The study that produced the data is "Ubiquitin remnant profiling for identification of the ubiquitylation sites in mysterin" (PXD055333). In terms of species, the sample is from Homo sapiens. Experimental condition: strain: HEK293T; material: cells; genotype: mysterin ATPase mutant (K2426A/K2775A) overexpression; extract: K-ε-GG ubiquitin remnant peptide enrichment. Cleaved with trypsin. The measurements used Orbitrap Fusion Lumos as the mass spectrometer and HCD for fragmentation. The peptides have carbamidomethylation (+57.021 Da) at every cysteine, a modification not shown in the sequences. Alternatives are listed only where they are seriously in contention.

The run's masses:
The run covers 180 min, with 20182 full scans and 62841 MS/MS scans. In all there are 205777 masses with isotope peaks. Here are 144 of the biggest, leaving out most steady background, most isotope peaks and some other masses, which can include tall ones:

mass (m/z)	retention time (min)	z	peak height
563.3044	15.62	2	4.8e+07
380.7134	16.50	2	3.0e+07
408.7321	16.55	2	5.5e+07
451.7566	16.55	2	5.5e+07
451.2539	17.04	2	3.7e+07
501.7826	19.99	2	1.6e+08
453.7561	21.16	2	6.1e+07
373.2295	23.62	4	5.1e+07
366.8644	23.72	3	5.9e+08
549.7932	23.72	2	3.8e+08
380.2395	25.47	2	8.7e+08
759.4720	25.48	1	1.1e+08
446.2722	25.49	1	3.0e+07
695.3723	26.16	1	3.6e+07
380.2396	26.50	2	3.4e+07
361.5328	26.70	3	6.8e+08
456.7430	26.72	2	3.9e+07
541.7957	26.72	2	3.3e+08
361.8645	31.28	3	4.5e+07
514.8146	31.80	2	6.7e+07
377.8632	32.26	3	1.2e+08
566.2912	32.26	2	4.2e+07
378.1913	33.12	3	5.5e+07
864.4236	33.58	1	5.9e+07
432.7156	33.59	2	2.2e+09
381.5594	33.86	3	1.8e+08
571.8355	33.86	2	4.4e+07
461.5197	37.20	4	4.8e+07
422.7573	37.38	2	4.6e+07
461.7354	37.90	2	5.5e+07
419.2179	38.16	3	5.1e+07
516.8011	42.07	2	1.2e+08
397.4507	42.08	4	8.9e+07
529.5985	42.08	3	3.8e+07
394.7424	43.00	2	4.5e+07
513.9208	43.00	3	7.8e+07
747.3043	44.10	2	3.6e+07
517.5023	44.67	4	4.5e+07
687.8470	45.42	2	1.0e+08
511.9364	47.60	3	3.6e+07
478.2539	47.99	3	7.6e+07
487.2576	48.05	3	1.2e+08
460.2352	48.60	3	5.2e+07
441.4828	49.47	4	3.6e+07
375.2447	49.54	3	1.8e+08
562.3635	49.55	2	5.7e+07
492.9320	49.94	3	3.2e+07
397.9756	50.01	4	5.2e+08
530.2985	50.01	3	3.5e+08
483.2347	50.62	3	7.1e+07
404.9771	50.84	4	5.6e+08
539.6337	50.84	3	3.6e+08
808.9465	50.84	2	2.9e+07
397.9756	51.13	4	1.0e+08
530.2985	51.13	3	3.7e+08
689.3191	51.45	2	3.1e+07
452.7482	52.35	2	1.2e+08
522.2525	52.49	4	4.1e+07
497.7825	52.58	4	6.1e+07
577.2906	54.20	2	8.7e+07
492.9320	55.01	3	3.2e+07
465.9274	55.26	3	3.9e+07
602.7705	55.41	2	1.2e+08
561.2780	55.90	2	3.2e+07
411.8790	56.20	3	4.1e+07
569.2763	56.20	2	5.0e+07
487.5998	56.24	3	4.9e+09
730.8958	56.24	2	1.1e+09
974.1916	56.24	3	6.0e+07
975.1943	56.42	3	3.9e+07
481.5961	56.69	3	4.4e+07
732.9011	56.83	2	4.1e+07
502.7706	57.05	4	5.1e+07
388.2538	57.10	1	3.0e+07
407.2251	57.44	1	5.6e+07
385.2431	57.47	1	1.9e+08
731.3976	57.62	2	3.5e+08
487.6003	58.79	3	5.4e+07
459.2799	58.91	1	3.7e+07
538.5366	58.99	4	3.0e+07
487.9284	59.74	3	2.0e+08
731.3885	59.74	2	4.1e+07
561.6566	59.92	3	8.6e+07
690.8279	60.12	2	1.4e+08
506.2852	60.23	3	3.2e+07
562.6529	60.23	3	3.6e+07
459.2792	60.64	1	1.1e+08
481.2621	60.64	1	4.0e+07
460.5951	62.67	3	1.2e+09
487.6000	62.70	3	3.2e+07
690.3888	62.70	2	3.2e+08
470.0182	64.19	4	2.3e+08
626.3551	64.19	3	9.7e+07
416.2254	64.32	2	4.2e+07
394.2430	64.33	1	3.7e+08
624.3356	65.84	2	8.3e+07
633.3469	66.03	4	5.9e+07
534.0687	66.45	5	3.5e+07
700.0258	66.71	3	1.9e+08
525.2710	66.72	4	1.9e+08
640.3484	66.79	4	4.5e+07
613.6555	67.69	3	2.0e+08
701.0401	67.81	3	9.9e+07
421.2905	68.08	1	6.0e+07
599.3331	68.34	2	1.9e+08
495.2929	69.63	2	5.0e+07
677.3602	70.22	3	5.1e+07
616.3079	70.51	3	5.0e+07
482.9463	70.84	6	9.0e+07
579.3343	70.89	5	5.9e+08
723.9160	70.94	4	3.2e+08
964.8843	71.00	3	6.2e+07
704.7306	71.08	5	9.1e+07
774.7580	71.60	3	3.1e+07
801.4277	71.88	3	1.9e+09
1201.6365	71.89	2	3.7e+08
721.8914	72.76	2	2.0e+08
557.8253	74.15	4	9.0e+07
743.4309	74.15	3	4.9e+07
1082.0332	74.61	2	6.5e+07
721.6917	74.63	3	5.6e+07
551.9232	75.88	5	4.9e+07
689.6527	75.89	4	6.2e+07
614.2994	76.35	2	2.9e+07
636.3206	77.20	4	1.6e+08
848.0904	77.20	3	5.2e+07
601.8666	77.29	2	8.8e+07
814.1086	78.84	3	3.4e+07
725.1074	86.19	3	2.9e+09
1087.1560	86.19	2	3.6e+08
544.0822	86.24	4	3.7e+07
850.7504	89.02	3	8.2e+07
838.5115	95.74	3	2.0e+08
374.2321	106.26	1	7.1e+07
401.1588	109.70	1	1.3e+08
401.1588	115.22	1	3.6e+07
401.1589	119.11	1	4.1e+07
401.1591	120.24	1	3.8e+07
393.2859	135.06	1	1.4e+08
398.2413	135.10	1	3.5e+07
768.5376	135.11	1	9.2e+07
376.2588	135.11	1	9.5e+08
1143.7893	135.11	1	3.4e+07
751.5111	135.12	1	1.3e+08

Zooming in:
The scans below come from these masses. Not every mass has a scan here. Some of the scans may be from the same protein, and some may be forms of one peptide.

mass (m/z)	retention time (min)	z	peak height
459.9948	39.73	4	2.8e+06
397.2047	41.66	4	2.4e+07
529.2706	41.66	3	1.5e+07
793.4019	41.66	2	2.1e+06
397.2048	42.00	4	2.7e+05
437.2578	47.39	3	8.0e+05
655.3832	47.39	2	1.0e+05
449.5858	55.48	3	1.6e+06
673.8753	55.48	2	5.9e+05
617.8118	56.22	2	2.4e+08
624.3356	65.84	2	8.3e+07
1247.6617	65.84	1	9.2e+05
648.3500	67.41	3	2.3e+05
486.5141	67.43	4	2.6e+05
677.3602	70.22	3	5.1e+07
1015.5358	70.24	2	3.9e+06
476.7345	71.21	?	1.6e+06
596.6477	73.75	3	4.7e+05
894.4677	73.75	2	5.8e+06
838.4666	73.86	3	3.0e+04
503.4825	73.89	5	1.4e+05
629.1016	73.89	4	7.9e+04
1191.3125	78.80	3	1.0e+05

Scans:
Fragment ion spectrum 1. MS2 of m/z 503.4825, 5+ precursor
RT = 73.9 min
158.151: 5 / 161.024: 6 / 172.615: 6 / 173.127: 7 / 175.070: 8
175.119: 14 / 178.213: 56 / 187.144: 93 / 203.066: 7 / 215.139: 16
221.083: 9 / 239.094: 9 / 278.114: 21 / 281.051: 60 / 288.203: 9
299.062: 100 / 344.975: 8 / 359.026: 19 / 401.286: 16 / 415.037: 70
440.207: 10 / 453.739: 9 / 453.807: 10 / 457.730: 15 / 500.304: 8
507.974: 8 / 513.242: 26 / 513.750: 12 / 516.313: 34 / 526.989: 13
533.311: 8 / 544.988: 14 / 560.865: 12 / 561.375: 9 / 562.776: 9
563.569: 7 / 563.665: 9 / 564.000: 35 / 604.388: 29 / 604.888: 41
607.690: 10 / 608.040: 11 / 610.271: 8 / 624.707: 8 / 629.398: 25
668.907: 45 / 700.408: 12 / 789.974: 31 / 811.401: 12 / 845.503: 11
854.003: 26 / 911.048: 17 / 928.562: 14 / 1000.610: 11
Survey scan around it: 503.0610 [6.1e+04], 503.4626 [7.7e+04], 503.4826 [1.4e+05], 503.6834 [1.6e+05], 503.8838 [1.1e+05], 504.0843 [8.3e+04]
Annotation:
  175.12 y1+
  187.14 a2+
  215.14 b2+
  288.20 y2+
  453.81 y7++
  526.99 y12+++
  560.87 y9++
  604.39 y10++
  604.89 y10++ iso1
  668.91 y11++
  789.97 y12++
  845.50 y13-NH3++
  854.00 y13++
Ranking:
1) TLSDYNIQK[GG]ESTLHLVLRLR - 0.90

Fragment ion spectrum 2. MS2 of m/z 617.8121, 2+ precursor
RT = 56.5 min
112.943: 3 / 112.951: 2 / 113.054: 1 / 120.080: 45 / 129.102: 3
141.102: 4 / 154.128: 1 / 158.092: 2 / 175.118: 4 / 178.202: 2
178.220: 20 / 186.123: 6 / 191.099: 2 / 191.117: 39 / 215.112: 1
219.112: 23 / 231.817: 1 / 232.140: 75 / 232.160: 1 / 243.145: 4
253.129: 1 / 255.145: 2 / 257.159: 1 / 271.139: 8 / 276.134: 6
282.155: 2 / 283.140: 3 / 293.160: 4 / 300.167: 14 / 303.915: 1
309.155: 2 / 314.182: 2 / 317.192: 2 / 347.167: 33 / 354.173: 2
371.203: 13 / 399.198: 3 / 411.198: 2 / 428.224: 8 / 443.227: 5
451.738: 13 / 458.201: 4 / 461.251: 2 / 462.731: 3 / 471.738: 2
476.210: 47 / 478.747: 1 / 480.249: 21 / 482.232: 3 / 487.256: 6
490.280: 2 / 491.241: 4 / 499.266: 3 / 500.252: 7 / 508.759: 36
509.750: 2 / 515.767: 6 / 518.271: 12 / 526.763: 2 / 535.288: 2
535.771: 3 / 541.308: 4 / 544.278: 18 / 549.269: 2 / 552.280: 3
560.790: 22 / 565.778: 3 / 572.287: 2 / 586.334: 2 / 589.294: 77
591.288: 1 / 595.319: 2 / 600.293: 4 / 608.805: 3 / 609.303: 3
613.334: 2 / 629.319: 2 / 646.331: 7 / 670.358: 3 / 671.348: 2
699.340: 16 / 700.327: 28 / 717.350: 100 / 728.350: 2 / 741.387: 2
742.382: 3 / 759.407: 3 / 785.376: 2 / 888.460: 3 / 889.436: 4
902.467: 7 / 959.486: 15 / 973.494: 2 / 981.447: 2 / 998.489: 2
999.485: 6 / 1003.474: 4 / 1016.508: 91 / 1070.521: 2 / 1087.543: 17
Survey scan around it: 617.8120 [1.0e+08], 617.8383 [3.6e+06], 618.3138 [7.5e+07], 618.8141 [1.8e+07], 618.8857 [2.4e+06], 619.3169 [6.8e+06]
Annotation:
  120.08 imm F
  158.09 y1-NH3+
  175.12 y1+
  191.12 a2+
  215.11 y2-NH3+
  219.11 b2+
  232.14 y2+
  276.13 b3+
  300.17 internal-GK[GG]
  347.17 y3+
  371.20 b6-H2O++
  428.22 internal-GK[GG]Q
  458.20 y4-H2O+
  471.74 y7-NH3++
  476.21 y4+
  480.25 y7++
  490.28 a4+
  508.76 y8++
  518.27 b4+
  541.31 internal-GK[GG]QL
  544.28 y9++
  589.29 y5+
  608.81 precursor-H2O++
  609.30 precursor-NH3++
  646.33 b5+
  699.34 y6-H2O+
  700.33 y6-NH3+
  717.35 y6+
  742.38 b6-NH3+
  759.41 b6+
  888.46 b7+
  959.49 y7+
  998.49 y8-H2O+
  999.49 y8-NH3+
  1003.47 b8+
  1016.51 y8+
  1070.52 y9-NH3+
  1087.54 y9+
Ranking:
1) FAGK[GG]QLEDGR - 0.99

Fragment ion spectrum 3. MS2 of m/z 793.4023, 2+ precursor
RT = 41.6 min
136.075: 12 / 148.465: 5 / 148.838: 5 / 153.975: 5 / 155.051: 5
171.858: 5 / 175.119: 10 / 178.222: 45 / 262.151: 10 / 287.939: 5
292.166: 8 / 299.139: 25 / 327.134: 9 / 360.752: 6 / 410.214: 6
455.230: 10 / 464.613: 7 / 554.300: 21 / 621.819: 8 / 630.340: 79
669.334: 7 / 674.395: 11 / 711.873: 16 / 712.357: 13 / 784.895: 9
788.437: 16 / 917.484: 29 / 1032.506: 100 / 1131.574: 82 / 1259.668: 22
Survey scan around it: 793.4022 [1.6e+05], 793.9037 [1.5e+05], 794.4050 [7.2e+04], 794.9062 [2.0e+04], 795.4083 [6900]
Annotation:
  136.08 imm Y
  175.12 y1+
  262.15 y2+
  292.17 internal-YK
  299.14 a2+
  327.13 b2+
  455.23 b3+
  554.30 b4+
  630.34 y10++
  674.40 y5+
  711.87 y11++
  784.90 precursor-NH3++
  788.44 y6+
  917.48 y7+
  1032.51 y8+
  1131.57 y9+
  1259.67 y10+
Ranking:
1) YYKVDENGK[GG]ISR - 0.99

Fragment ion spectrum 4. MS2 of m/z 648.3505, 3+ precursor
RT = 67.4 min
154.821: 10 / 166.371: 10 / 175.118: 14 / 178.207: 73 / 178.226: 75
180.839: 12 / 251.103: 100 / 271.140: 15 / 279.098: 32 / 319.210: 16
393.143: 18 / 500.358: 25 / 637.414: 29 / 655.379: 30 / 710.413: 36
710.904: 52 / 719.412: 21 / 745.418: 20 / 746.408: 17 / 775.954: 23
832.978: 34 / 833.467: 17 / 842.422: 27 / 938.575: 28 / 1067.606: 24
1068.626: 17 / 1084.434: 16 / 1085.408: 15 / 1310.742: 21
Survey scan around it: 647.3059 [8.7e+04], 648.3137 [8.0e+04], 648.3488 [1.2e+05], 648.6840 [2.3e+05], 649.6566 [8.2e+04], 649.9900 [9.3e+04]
Annotation:
  175.12 y1+
  251.10 a2+
  279.10 b2+
  319.21 y5++
  393.14 b3+
  500.36 y4+
  637.41 y5+
  655.38 y10++
  710.41 y11-H2O++
  710.90 y11-NH3++
  719.41 y11++
  775.95 y12++
  832.98 y13++
  938.58 y8+
  1067.61 y9+
Ranking:
1) DYNIQK[GG]ESTLHLVLR - 0.99

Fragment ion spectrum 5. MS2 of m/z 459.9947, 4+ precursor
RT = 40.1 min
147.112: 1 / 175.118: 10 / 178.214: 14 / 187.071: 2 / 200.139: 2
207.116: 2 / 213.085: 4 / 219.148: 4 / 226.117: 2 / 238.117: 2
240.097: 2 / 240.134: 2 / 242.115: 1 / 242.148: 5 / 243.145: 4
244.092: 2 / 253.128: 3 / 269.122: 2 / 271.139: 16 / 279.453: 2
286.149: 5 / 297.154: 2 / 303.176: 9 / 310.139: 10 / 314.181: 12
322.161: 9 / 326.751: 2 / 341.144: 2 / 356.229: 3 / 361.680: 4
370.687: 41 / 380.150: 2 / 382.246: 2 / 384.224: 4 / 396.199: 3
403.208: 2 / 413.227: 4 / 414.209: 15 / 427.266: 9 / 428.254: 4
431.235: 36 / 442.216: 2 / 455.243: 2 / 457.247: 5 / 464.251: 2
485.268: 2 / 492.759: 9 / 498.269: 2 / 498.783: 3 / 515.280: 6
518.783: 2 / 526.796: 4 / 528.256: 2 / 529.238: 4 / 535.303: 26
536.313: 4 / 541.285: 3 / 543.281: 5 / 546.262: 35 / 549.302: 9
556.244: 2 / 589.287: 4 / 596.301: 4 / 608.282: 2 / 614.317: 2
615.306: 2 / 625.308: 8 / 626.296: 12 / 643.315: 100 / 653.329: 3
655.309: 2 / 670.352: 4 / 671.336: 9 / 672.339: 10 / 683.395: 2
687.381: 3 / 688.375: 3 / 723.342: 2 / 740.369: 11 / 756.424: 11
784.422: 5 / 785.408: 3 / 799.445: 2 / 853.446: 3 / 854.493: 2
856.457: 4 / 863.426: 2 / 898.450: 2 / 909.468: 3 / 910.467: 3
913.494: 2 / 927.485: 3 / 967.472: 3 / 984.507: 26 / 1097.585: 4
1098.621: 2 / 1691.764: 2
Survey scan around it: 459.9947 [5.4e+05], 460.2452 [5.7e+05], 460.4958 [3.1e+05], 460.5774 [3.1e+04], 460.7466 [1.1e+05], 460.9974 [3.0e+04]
Annotation:
  175.12 y1+
  187.07 internal-EG
  213.09 internal-PD
  242.15 internal-IQ
  244.09 internal-QD
  286.15 y2-NH3+
  297.15 b2-NH3+
  303.18 y2+
  310.14 internal-PPD
  314.18 b2+
  322.16 y5++
  341.14 internal-PDQ
  356.23 internal-K[GG]I
  361.68 y6-H2O++
  370.69 y6++
  413.23 y3-H2O+
  414.21 y3-NH3+
  427.27 b3+
  431.24 y3+
  455.24 b7-H2O++
  464.25 b7++
  485.27 internal-IQDK
  492.76 b8++
  528.26 y4-H2O+
  529.24 y4-NH3+
  546.26 y4+
  549.30 b9++
  625.31 y5-H2O+
  626.30 y5-NH3+
  643.32 y5+
  653.33 b5-NH3+
  670.35 b5+
  723.34 y6-NH3+
  740.37 y6+
  853.45 y7+
  909.47 b7-H2O+
  910.47 y8+
  927.49 b7+
  967.47 b8-NH3+
  984.51 b8+
  1097.59 b9+
Ranking:
1) AK[GG]IQDKEGIPPDQQR - 0.99

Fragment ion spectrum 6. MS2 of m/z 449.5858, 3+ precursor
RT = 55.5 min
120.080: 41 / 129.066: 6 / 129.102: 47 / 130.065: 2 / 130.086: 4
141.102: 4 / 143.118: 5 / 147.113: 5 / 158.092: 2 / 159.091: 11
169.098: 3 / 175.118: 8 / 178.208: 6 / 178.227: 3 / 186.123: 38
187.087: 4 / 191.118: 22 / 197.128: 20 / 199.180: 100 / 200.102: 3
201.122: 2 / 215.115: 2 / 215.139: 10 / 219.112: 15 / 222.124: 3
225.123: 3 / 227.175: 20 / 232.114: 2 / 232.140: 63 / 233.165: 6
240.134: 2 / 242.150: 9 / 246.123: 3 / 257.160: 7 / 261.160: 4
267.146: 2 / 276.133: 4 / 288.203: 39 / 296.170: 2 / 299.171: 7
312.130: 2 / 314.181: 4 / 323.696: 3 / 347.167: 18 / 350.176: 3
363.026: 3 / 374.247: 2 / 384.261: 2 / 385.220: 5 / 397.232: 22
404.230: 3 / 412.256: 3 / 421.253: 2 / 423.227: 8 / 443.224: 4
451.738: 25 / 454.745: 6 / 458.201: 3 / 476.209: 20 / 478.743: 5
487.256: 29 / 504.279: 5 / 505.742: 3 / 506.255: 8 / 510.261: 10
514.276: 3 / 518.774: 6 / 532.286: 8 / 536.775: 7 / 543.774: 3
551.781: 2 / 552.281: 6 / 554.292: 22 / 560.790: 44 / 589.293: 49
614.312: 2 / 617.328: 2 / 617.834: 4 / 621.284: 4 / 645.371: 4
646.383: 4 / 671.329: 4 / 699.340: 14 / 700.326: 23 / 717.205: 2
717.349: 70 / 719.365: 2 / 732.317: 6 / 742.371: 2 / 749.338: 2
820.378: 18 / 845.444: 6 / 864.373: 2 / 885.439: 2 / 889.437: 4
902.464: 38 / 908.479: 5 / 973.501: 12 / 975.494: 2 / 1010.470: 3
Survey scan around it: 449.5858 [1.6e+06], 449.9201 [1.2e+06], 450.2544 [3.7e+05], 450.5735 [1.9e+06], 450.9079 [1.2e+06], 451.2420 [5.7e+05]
Against scan 2, the neutral mass is about 112.13 Da heavier. The peaks in common include that scan's y1+, y2+, y3+, y4+, y5+ and y6+.
Annotation:
  120.08 imm F
  129.07 internal-AG
  158.09 y1-NH3+
  175.12 y1+
  186.12 internal-GK
  191.12 internal-FA-CO
  199.18 a2+
  215.12 y2-NH3+
  219.11 internal-FA
  227.18 b2+
  232.14 y2+
  233.17 internal-IF-CO
  242.15 internal-QL
  257.16 internal-KQ
  261.16 internal-IF
  276.13 internal-FAG
  314.18 internal-GKQ
  347.17 y3+
  350.18 y6-H2O++
  374.25 b3+
  385.22 internal-AGKQ
  404.23 internal-FAGK
  423.23 y7++
  443.22 y8-NH3++
  451.74 y8++
  458.20 y4-H2O+
  476.21 y4+
  478.74 y9-NH3++
  487.26 y9++
  551.78 y10-H2O++
  552.28 y10-NH3++
  560.79 y10++
  589.29 y5+
  617.33 y11++
  617.83 y11++ iso1
  699.34 y6-H2O+
  700.33 y6-NH3+
  717.35 y6+
  845.44 y7+
  885.44 y8-NH3+
  902.46 y8+
  973.50 y9+
Ranking:
1) LIFAGKQLEDGR - 0.99

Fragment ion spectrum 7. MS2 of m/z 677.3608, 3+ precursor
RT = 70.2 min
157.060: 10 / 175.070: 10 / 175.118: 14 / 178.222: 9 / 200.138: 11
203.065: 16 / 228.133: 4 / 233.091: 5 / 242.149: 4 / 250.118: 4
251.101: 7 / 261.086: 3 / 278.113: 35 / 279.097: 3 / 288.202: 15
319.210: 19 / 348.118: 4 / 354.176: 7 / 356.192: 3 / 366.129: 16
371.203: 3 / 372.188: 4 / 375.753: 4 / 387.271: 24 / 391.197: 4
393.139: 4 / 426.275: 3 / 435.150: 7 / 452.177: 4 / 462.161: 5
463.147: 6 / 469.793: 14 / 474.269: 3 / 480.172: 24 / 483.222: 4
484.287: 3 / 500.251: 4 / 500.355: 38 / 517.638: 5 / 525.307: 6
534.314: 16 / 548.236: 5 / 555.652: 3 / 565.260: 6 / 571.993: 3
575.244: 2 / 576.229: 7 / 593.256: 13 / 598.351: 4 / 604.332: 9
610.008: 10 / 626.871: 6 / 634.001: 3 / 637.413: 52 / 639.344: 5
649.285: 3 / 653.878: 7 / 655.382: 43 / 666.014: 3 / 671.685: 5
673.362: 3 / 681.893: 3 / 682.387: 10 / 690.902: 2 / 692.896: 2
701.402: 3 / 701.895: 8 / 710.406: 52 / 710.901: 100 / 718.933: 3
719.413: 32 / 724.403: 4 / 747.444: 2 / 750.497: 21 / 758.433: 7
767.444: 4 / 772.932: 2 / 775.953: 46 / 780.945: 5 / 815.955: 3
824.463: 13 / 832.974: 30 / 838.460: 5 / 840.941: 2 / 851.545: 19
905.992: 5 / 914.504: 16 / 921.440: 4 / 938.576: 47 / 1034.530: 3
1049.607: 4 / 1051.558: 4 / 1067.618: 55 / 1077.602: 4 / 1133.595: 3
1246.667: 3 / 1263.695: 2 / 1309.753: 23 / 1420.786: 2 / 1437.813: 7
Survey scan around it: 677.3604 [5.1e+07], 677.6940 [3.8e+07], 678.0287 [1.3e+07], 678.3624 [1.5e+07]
Against scan 4, the neutral mass is about 87.03 Da heavier. Recurring here: that scan's y5+, y5++, y8+, y9+, y10++, y11++, y12++ and y13++. Shifted by that mass: scan 4's b2+ to 366.13 (b3+ here), b3+ to 480.17 (b4+ here).
Annotation:
  175.07 a2+
  175.12 y1+
  200.14 internal-NI-CO
  203.07 b2+
  228.13 internal-NI
  242.15 internal-IQ
  250.12 internal-YN-CO
  251.10 internal-DY-CO
  278.11 internal-YN
  279.10 internal-DY
  288.20 y2+
  319.21 y5++
  348.12 b3-H2O+
  354.18 internal-K[GG]E-H2O
  356.19 internal-NIQ
  366.13 b3+
  371.20 internal-QK[GG]
  372.19 internal-K[GG]E
  375.75 y6++
  387.27 y3+
  391.20 internal-YNI
  393.14 internal-DYN
  426.28 y7++
  452.18 a4+
  462.16 b4-H2O+
  463.15 b4-NH3+
  469.79 y8++
  480.17 b4+
  484.29 internal-IQK[GG]
  500.36 y4+
  525.31 y9-H2O++
  534.31 y9++
  555.65 y13+++
  565.26 a5+
  575.24 b5-H2O+
  576.23 b5-NH3+
  593.26 b5+
  610.01 y14+++
  637.41 y5+
  655.38 y10++
  671.69 precursor-NH3+++
  710.41 y11-H2O++
  710.90 y11-NH3++
  719.41 y11++
  750.50 y6+
  767.44 y12-NH3++
  775.95 y12++
  824.46 y13-NH3++
  832.97 y13++
  851.55 y7+
  905.99 y14-NH3++
  914.50 y14++
  938.58 y8+
  1049.61 y9-H2O+
  1067.62 y9+
  1309.75 y10+
  1420.79 y11-NH3+
  1437.81 y11+
Ranking:
1) SDYNIQK[GG]ESTLHLVLR - 0.99

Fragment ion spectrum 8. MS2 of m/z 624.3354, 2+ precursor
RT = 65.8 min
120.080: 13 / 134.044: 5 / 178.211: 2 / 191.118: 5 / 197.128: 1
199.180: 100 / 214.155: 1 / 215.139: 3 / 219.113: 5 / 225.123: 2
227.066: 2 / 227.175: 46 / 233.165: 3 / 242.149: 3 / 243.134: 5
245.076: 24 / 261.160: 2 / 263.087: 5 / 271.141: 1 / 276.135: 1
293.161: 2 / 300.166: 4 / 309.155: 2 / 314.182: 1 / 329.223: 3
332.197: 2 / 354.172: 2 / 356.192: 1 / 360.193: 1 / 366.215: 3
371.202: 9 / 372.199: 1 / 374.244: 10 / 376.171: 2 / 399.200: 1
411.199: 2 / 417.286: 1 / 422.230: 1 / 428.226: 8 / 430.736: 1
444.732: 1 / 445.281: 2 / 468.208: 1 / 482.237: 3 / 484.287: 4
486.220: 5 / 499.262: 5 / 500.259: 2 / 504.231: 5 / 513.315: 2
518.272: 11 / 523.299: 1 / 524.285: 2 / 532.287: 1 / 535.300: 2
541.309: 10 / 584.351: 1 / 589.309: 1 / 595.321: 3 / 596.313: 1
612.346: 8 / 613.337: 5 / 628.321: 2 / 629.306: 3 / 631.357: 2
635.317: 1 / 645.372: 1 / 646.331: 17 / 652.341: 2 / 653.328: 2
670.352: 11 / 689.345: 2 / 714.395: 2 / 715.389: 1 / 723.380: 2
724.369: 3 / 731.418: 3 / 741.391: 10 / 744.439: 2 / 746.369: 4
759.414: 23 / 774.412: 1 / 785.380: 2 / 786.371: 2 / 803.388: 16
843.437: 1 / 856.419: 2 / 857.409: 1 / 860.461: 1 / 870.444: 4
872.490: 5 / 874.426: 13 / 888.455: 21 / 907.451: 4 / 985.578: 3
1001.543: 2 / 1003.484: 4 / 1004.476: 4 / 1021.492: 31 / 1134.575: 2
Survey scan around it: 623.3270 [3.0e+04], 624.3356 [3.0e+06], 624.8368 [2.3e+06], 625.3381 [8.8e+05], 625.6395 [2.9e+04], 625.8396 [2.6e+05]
Against scan 6, this peptide measures about 99.08 Da lighter. The peaks in common include scan 6's b2+ and b3+. Moved by the same mass: scan 6's y7+ to 746.37 (y5+ here), y8+ to 803.39 (y6+ here), y9+ to 874.43 (y7+ here).
Annotation:
  120.08 imm F
  134.04 y1+
  191.12 internal-FA-CO
  199.18 a2+
  214.16 internal-QL-CO
  215.14 internal-LE-CO
  219.11 internal-FA
  225.12 internal-LE-H2O
  227.18 b2+
  233.17 internal-IF-CO
  242.15 internal-QL
  243.13 internal-LE
  245.08 y2-H2O+
  261.16 internal-IF
  263.09 y2+
  276.14 internal-FAG
  300.17 internal-GK[GG]
  332.20 internal-IFA
  371.20 internal-K[GG]Q
  374.24 b3+
  376.17 y3+
  417.29 a4+
  428.23 internal-GK[GG]Q
  445.28 b4+
  484.29 b5-H2O+
  486.22 y4-H2O+
  499.26 internal-AGK[GG]Q
  504.23 y4+
  518.27 internal-FAGK[GG]
  541.31 internal-GK[GG]QL
  744.44 b6+
  746.37 y5+
  785.38 y6-H2O+
  803.39 y6+
  856.42 y7-H2O+
  872.49 b7+
  874.43 y7+
  985.58 b8+
  1003.48 y8-H2O+
  1004.48 y8-NH3+
  1021.49 y8+
  1134.58 y9+
Ranking:
1) LIFAGK[GG]QLED - 0.99

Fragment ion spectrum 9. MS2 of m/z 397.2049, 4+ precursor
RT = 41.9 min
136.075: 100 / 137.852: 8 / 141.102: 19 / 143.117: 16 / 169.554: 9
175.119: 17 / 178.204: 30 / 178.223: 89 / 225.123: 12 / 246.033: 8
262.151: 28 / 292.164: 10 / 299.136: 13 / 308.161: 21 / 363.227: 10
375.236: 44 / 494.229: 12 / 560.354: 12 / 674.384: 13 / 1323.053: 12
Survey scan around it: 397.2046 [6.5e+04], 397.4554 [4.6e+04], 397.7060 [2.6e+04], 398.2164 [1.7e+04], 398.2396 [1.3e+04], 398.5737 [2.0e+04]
Annotation:
  136.08 imm Y
  175.12 y1+
  262.15 y2+
  299.14 a2+
  375.24 y3+
  560.35 y5+
Ranking:
1) YYK[GG]VDENGKISR - 0.75
2) YYKVDENGK[GG]ISR - 0.15

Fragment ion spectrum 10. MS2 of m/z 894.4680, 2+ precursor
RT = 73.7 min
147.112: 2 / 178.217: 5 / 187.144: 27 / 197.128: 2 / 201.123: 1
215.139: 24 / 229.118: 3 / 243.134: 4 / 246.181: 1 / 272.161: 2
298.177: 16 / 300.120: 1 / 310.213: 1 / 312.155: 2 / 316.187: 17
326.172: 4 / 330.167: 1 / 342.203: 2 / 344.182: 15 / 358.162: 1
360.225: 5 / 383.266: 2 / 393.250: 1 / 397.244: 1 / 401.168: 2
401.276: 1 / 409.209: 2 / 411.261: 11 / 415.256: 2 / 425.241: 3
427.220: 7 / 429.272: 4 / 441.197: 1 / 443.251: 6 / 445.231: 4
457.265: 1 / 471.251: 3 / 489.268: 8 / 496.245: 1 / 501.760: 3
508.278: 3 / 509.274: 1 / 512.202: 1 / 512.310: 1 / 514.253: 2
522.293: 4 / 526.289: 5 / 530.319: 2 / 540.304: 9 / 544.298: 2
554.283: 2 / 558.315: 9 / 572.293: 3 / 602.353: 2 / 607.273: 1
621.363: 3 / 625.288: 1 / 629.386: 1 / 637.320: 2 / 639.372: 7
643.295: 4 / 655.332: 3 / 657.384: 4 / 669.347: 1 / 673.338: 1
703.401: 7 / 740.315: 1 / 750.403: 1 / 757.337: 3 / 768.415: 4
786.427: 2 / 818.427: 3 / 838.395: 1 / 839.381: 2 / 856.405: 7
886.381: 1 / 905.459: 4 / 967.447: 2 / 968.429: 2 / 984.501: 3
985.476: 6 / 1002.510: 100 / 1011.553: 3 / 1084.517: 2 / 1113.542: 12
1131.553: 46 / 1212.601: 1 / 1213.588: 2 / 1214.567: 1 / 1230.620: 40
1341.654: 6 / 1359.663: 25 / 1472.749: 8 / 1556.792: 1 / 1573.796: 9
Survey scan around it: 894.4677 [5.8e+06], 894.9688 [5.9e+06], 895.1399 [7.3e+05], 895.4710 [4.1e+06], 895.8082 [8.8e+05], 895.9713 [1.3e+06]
Annotation:
  147.11 y1+
  187.14 a2+
  197.13 b2-H2O+
  201.12 internal-EV-CO
  215.14 b2+
  229.12 internal-EV
  243.13 internal-LE
  246.18 y2+
  298.18 b3-H2O+
  300.12 internal-PSD
  312.16 internal-DTI-H2O
  316.19 b3+
  326.17 internal-VEP
  330.17 internal-DTI
  342.20 internal-LEV
  344.18 internal-TLE
  358.16 internal-EVE
  360.23 y3+
  401.17 internal-PSDT
  401.28 a4+
  411.26 b4-H2O+
  429.27 b4+
  443.25 internal-TLEV
  457.27 internal-ITLE
  489.27 y4+
  501.76 y9++
  514.25 internal-PSDTI
  530.32 a5+
  540.30 b5-H2O+
  558.32 b5+
  602.35 y5+
  629.39 a6+
  639.37 b6-H2O+
  643.30 internal-PSDTIE
  657.38 b6+
  703.40 y6+
  768.42 b7-H2O+
  786.43 b7+
  818.43 y7+
  905.46 y8+
  984.50 y9-H2O+
  985.48 y9-NH3+
  1002.51 y9+
  1113.54 y10-H2O+
  1131.55 y10+
  1213.59 y11-NH3+
  1230.62 y11+
  1341.65 y12-H2O+
  1359.66 y12+
  1472.75 y13+
  1573.80 y14+
Ranking:
1) TITLEVEPSDTIENVK - 0.99

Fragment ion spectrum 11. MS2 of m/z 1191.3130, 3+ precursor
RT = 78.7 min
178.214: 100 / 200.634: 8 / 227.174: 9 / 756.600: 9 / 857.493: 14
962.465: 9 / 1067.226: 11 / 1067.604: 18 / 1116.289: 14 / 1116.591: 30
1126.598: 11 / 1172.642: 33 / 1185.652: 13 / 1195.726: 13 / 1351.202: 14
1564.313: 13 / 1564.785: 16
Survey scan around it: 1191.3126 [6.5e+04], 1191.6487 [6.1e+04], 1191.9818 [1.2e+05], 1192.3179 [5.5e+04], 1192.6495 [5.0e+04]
Annotation:
  227.17 b2+
  857.49 y14++
  1067.60 y9+
  1185.65 precursor-NH3+++
  1195.73 y10+
  1564.31 y26++
Ranking:
1) LIFAGK[GG]QLEDGRTLSDYNIQKESTLHLVLR - 0.45
2) LIFAGKQLEDGRTLSDYNIQK[GG]ESTLHLVLR - 0.10

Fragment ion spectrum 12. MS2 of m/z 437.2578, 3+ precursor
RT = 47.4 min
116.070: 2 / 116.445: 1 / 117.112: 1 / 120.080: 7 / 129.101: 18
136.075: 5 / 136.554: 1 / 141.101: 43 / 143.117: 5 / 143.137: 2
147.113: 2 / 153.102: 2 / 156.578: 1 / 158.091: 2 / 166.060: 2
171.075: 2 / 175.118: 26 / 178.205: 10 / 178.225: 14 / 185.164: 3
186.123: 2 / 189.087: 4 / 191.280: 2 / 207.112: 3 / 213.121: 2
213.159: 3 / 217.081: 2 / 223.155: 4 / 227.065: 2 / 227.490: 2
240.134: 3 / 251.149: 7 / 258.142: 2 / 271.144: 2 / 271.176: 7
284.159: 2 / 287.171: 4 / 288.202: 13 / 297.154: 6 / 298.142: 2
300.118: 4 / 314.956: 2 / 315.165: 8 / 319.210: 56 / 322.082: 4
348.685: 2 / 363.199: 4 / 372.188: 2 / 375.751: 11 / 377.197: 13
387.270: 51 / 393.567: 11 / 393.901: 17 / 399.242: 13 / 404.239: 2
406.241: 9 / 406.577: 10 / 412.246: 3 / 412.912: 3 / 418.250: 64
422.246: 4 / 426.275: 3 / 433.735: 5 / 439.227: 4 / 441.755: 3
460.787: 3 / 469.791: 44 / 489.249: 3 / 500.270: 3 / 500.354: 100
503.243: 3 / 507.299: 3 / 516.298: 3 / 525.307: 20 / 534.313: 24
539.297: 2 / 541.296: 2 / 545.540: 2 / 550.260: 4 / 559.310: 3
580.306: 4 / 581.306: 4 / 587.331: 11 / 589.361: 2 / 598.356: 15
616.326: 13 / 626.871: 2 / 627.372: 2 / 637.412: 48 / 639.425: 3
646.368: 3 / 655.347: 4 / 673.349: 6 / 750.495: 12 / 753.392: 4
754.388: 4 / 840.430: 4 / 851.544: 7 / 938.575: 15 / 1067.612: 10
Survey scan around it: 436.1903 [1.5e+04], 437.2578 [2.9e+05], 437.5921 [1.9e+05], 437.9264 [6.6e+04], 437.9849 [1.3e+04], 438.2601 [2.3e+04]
Compared with scan 4, this peptide measures about 633.28 Da lighter. Recurring here: that scan's y1+, y4+, y5+, y5++, y8+ and y9+.
Annotation:
  158.09 y1-NH3+
  171.08 internal-ST-H2O
  175.12 y1+
  185.16 internal-LV-CO
  189.09 internal-ST
  213.16 internal-LV
  217.08 internal-ES
  223.16 internal-LH-CO
  251.15 internal-LH
  271.18 y2-NH3+
  288.20 y2+
  319.21 y5++
  372.19 b2+
  375.75 y6++
  387.27 y3+
  426.28 y7++
  439.23 internal-STLH
  460.79 y8-H2O++
  469.79 y8++
  500.35 y4+
  525.31 y9-H2O++
  534.31 y9++
  637.41 y5+
  673.35 b5+
  750.50 y6+
  851.54 y7+
  938.58 y8+
  1067.61 y9+
Ranking:
1) K[GG]ESTLHLVLR - 0.99

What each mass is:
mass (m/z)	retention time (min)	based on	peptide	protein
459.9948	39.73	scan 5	AK[GG]IQDKEGIPPDQQR	RPS27A (or a close relative)
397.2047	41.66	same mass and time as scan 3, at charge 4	YYKVDENGK[GG]ISR	RPS27A
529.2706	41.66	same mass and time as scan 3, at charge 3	YYKVDENGK[GG]ISR	RPS27A
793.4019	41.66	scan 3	YYKVDENGK[GG]ISR	RPS27A
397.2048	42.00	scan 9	YYK[GG]VDENGKISR (site uncertain)	RPS27A
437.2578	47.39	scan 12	K[GG]ESTLHLVLR	RPS27A (or a close relative)
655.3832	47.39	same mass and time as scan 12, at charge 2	K[GG]ESTLHLVLR	RPS27A (or a close relative)
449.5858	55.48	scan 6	LIFAGKQLEDGR	RPS27A (or a close relative)
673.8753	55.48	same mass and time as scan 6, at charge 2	LIFAGKQLEDGR	RPS27A (or a close relative)
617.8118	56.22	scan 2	FAGK[GG]QLEDGR	RPS27A (or a close relative)
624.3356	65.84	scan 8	LIFAGK[GG]QLED	RPS27A (or a close relative)
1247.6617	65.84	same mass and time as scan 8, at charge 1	LIFAGK[GG]QLED	RPS27A (or a close relative)
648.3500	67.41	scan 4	DYNIQK[GG]ESTLHLVLR	RPS27A (or a close relative)
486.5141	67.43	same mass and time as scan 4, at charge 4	DYNIQK[GG]ESTLHLVLR	RPS27A (or a close relative)
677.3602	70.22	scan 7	SDYNIQK[GG]ESTLHLVLR	RPS27A (or a close relative)
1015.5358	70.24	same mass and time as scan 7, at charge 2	SDYNIQK[GG]ESTLHLVLR	RPS27A (or a close relative)
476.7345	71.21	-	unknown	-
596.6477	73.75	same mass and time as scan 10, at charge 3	TITLEVEPSDTIENVK	RPS27A (or a close relative)
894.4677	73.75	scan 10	TITLEVEPSDTIENVK	RPS27A (or a close relative)
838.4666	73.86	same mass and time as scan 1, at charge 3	TLSDYNIQK[GG]ESTLHLVLRLR	RPS27A (or a close relative)
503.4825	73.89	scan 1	TLSDYNIQK[GG]ESTLHLVLRLR	RPS27A (or a close relative)
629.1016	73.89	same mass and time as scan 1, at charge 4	TLSDYNIQK[GG]ESTLHLVLRLR	RPS27A (or a close relative)
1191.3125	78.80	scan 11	LIFAGK[GG]QLEDGRTLSDYNIQKESTLHLVLR (only a guess)	RPS27A (or a close relative), if the peptide is right

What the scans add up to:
- Scans 1, 2, 3, 4, 5, 6, 7, 8, 9, 10 and 12: 10 peptides of Ubiquitin-ribosomal protein eS31 fusion protein (RPS27A, P62979). These scans cover residues 12-74 and 105-116 of its 156 residues. 9 of the peptides could also come from a close relative. Scan 11 may belong here too.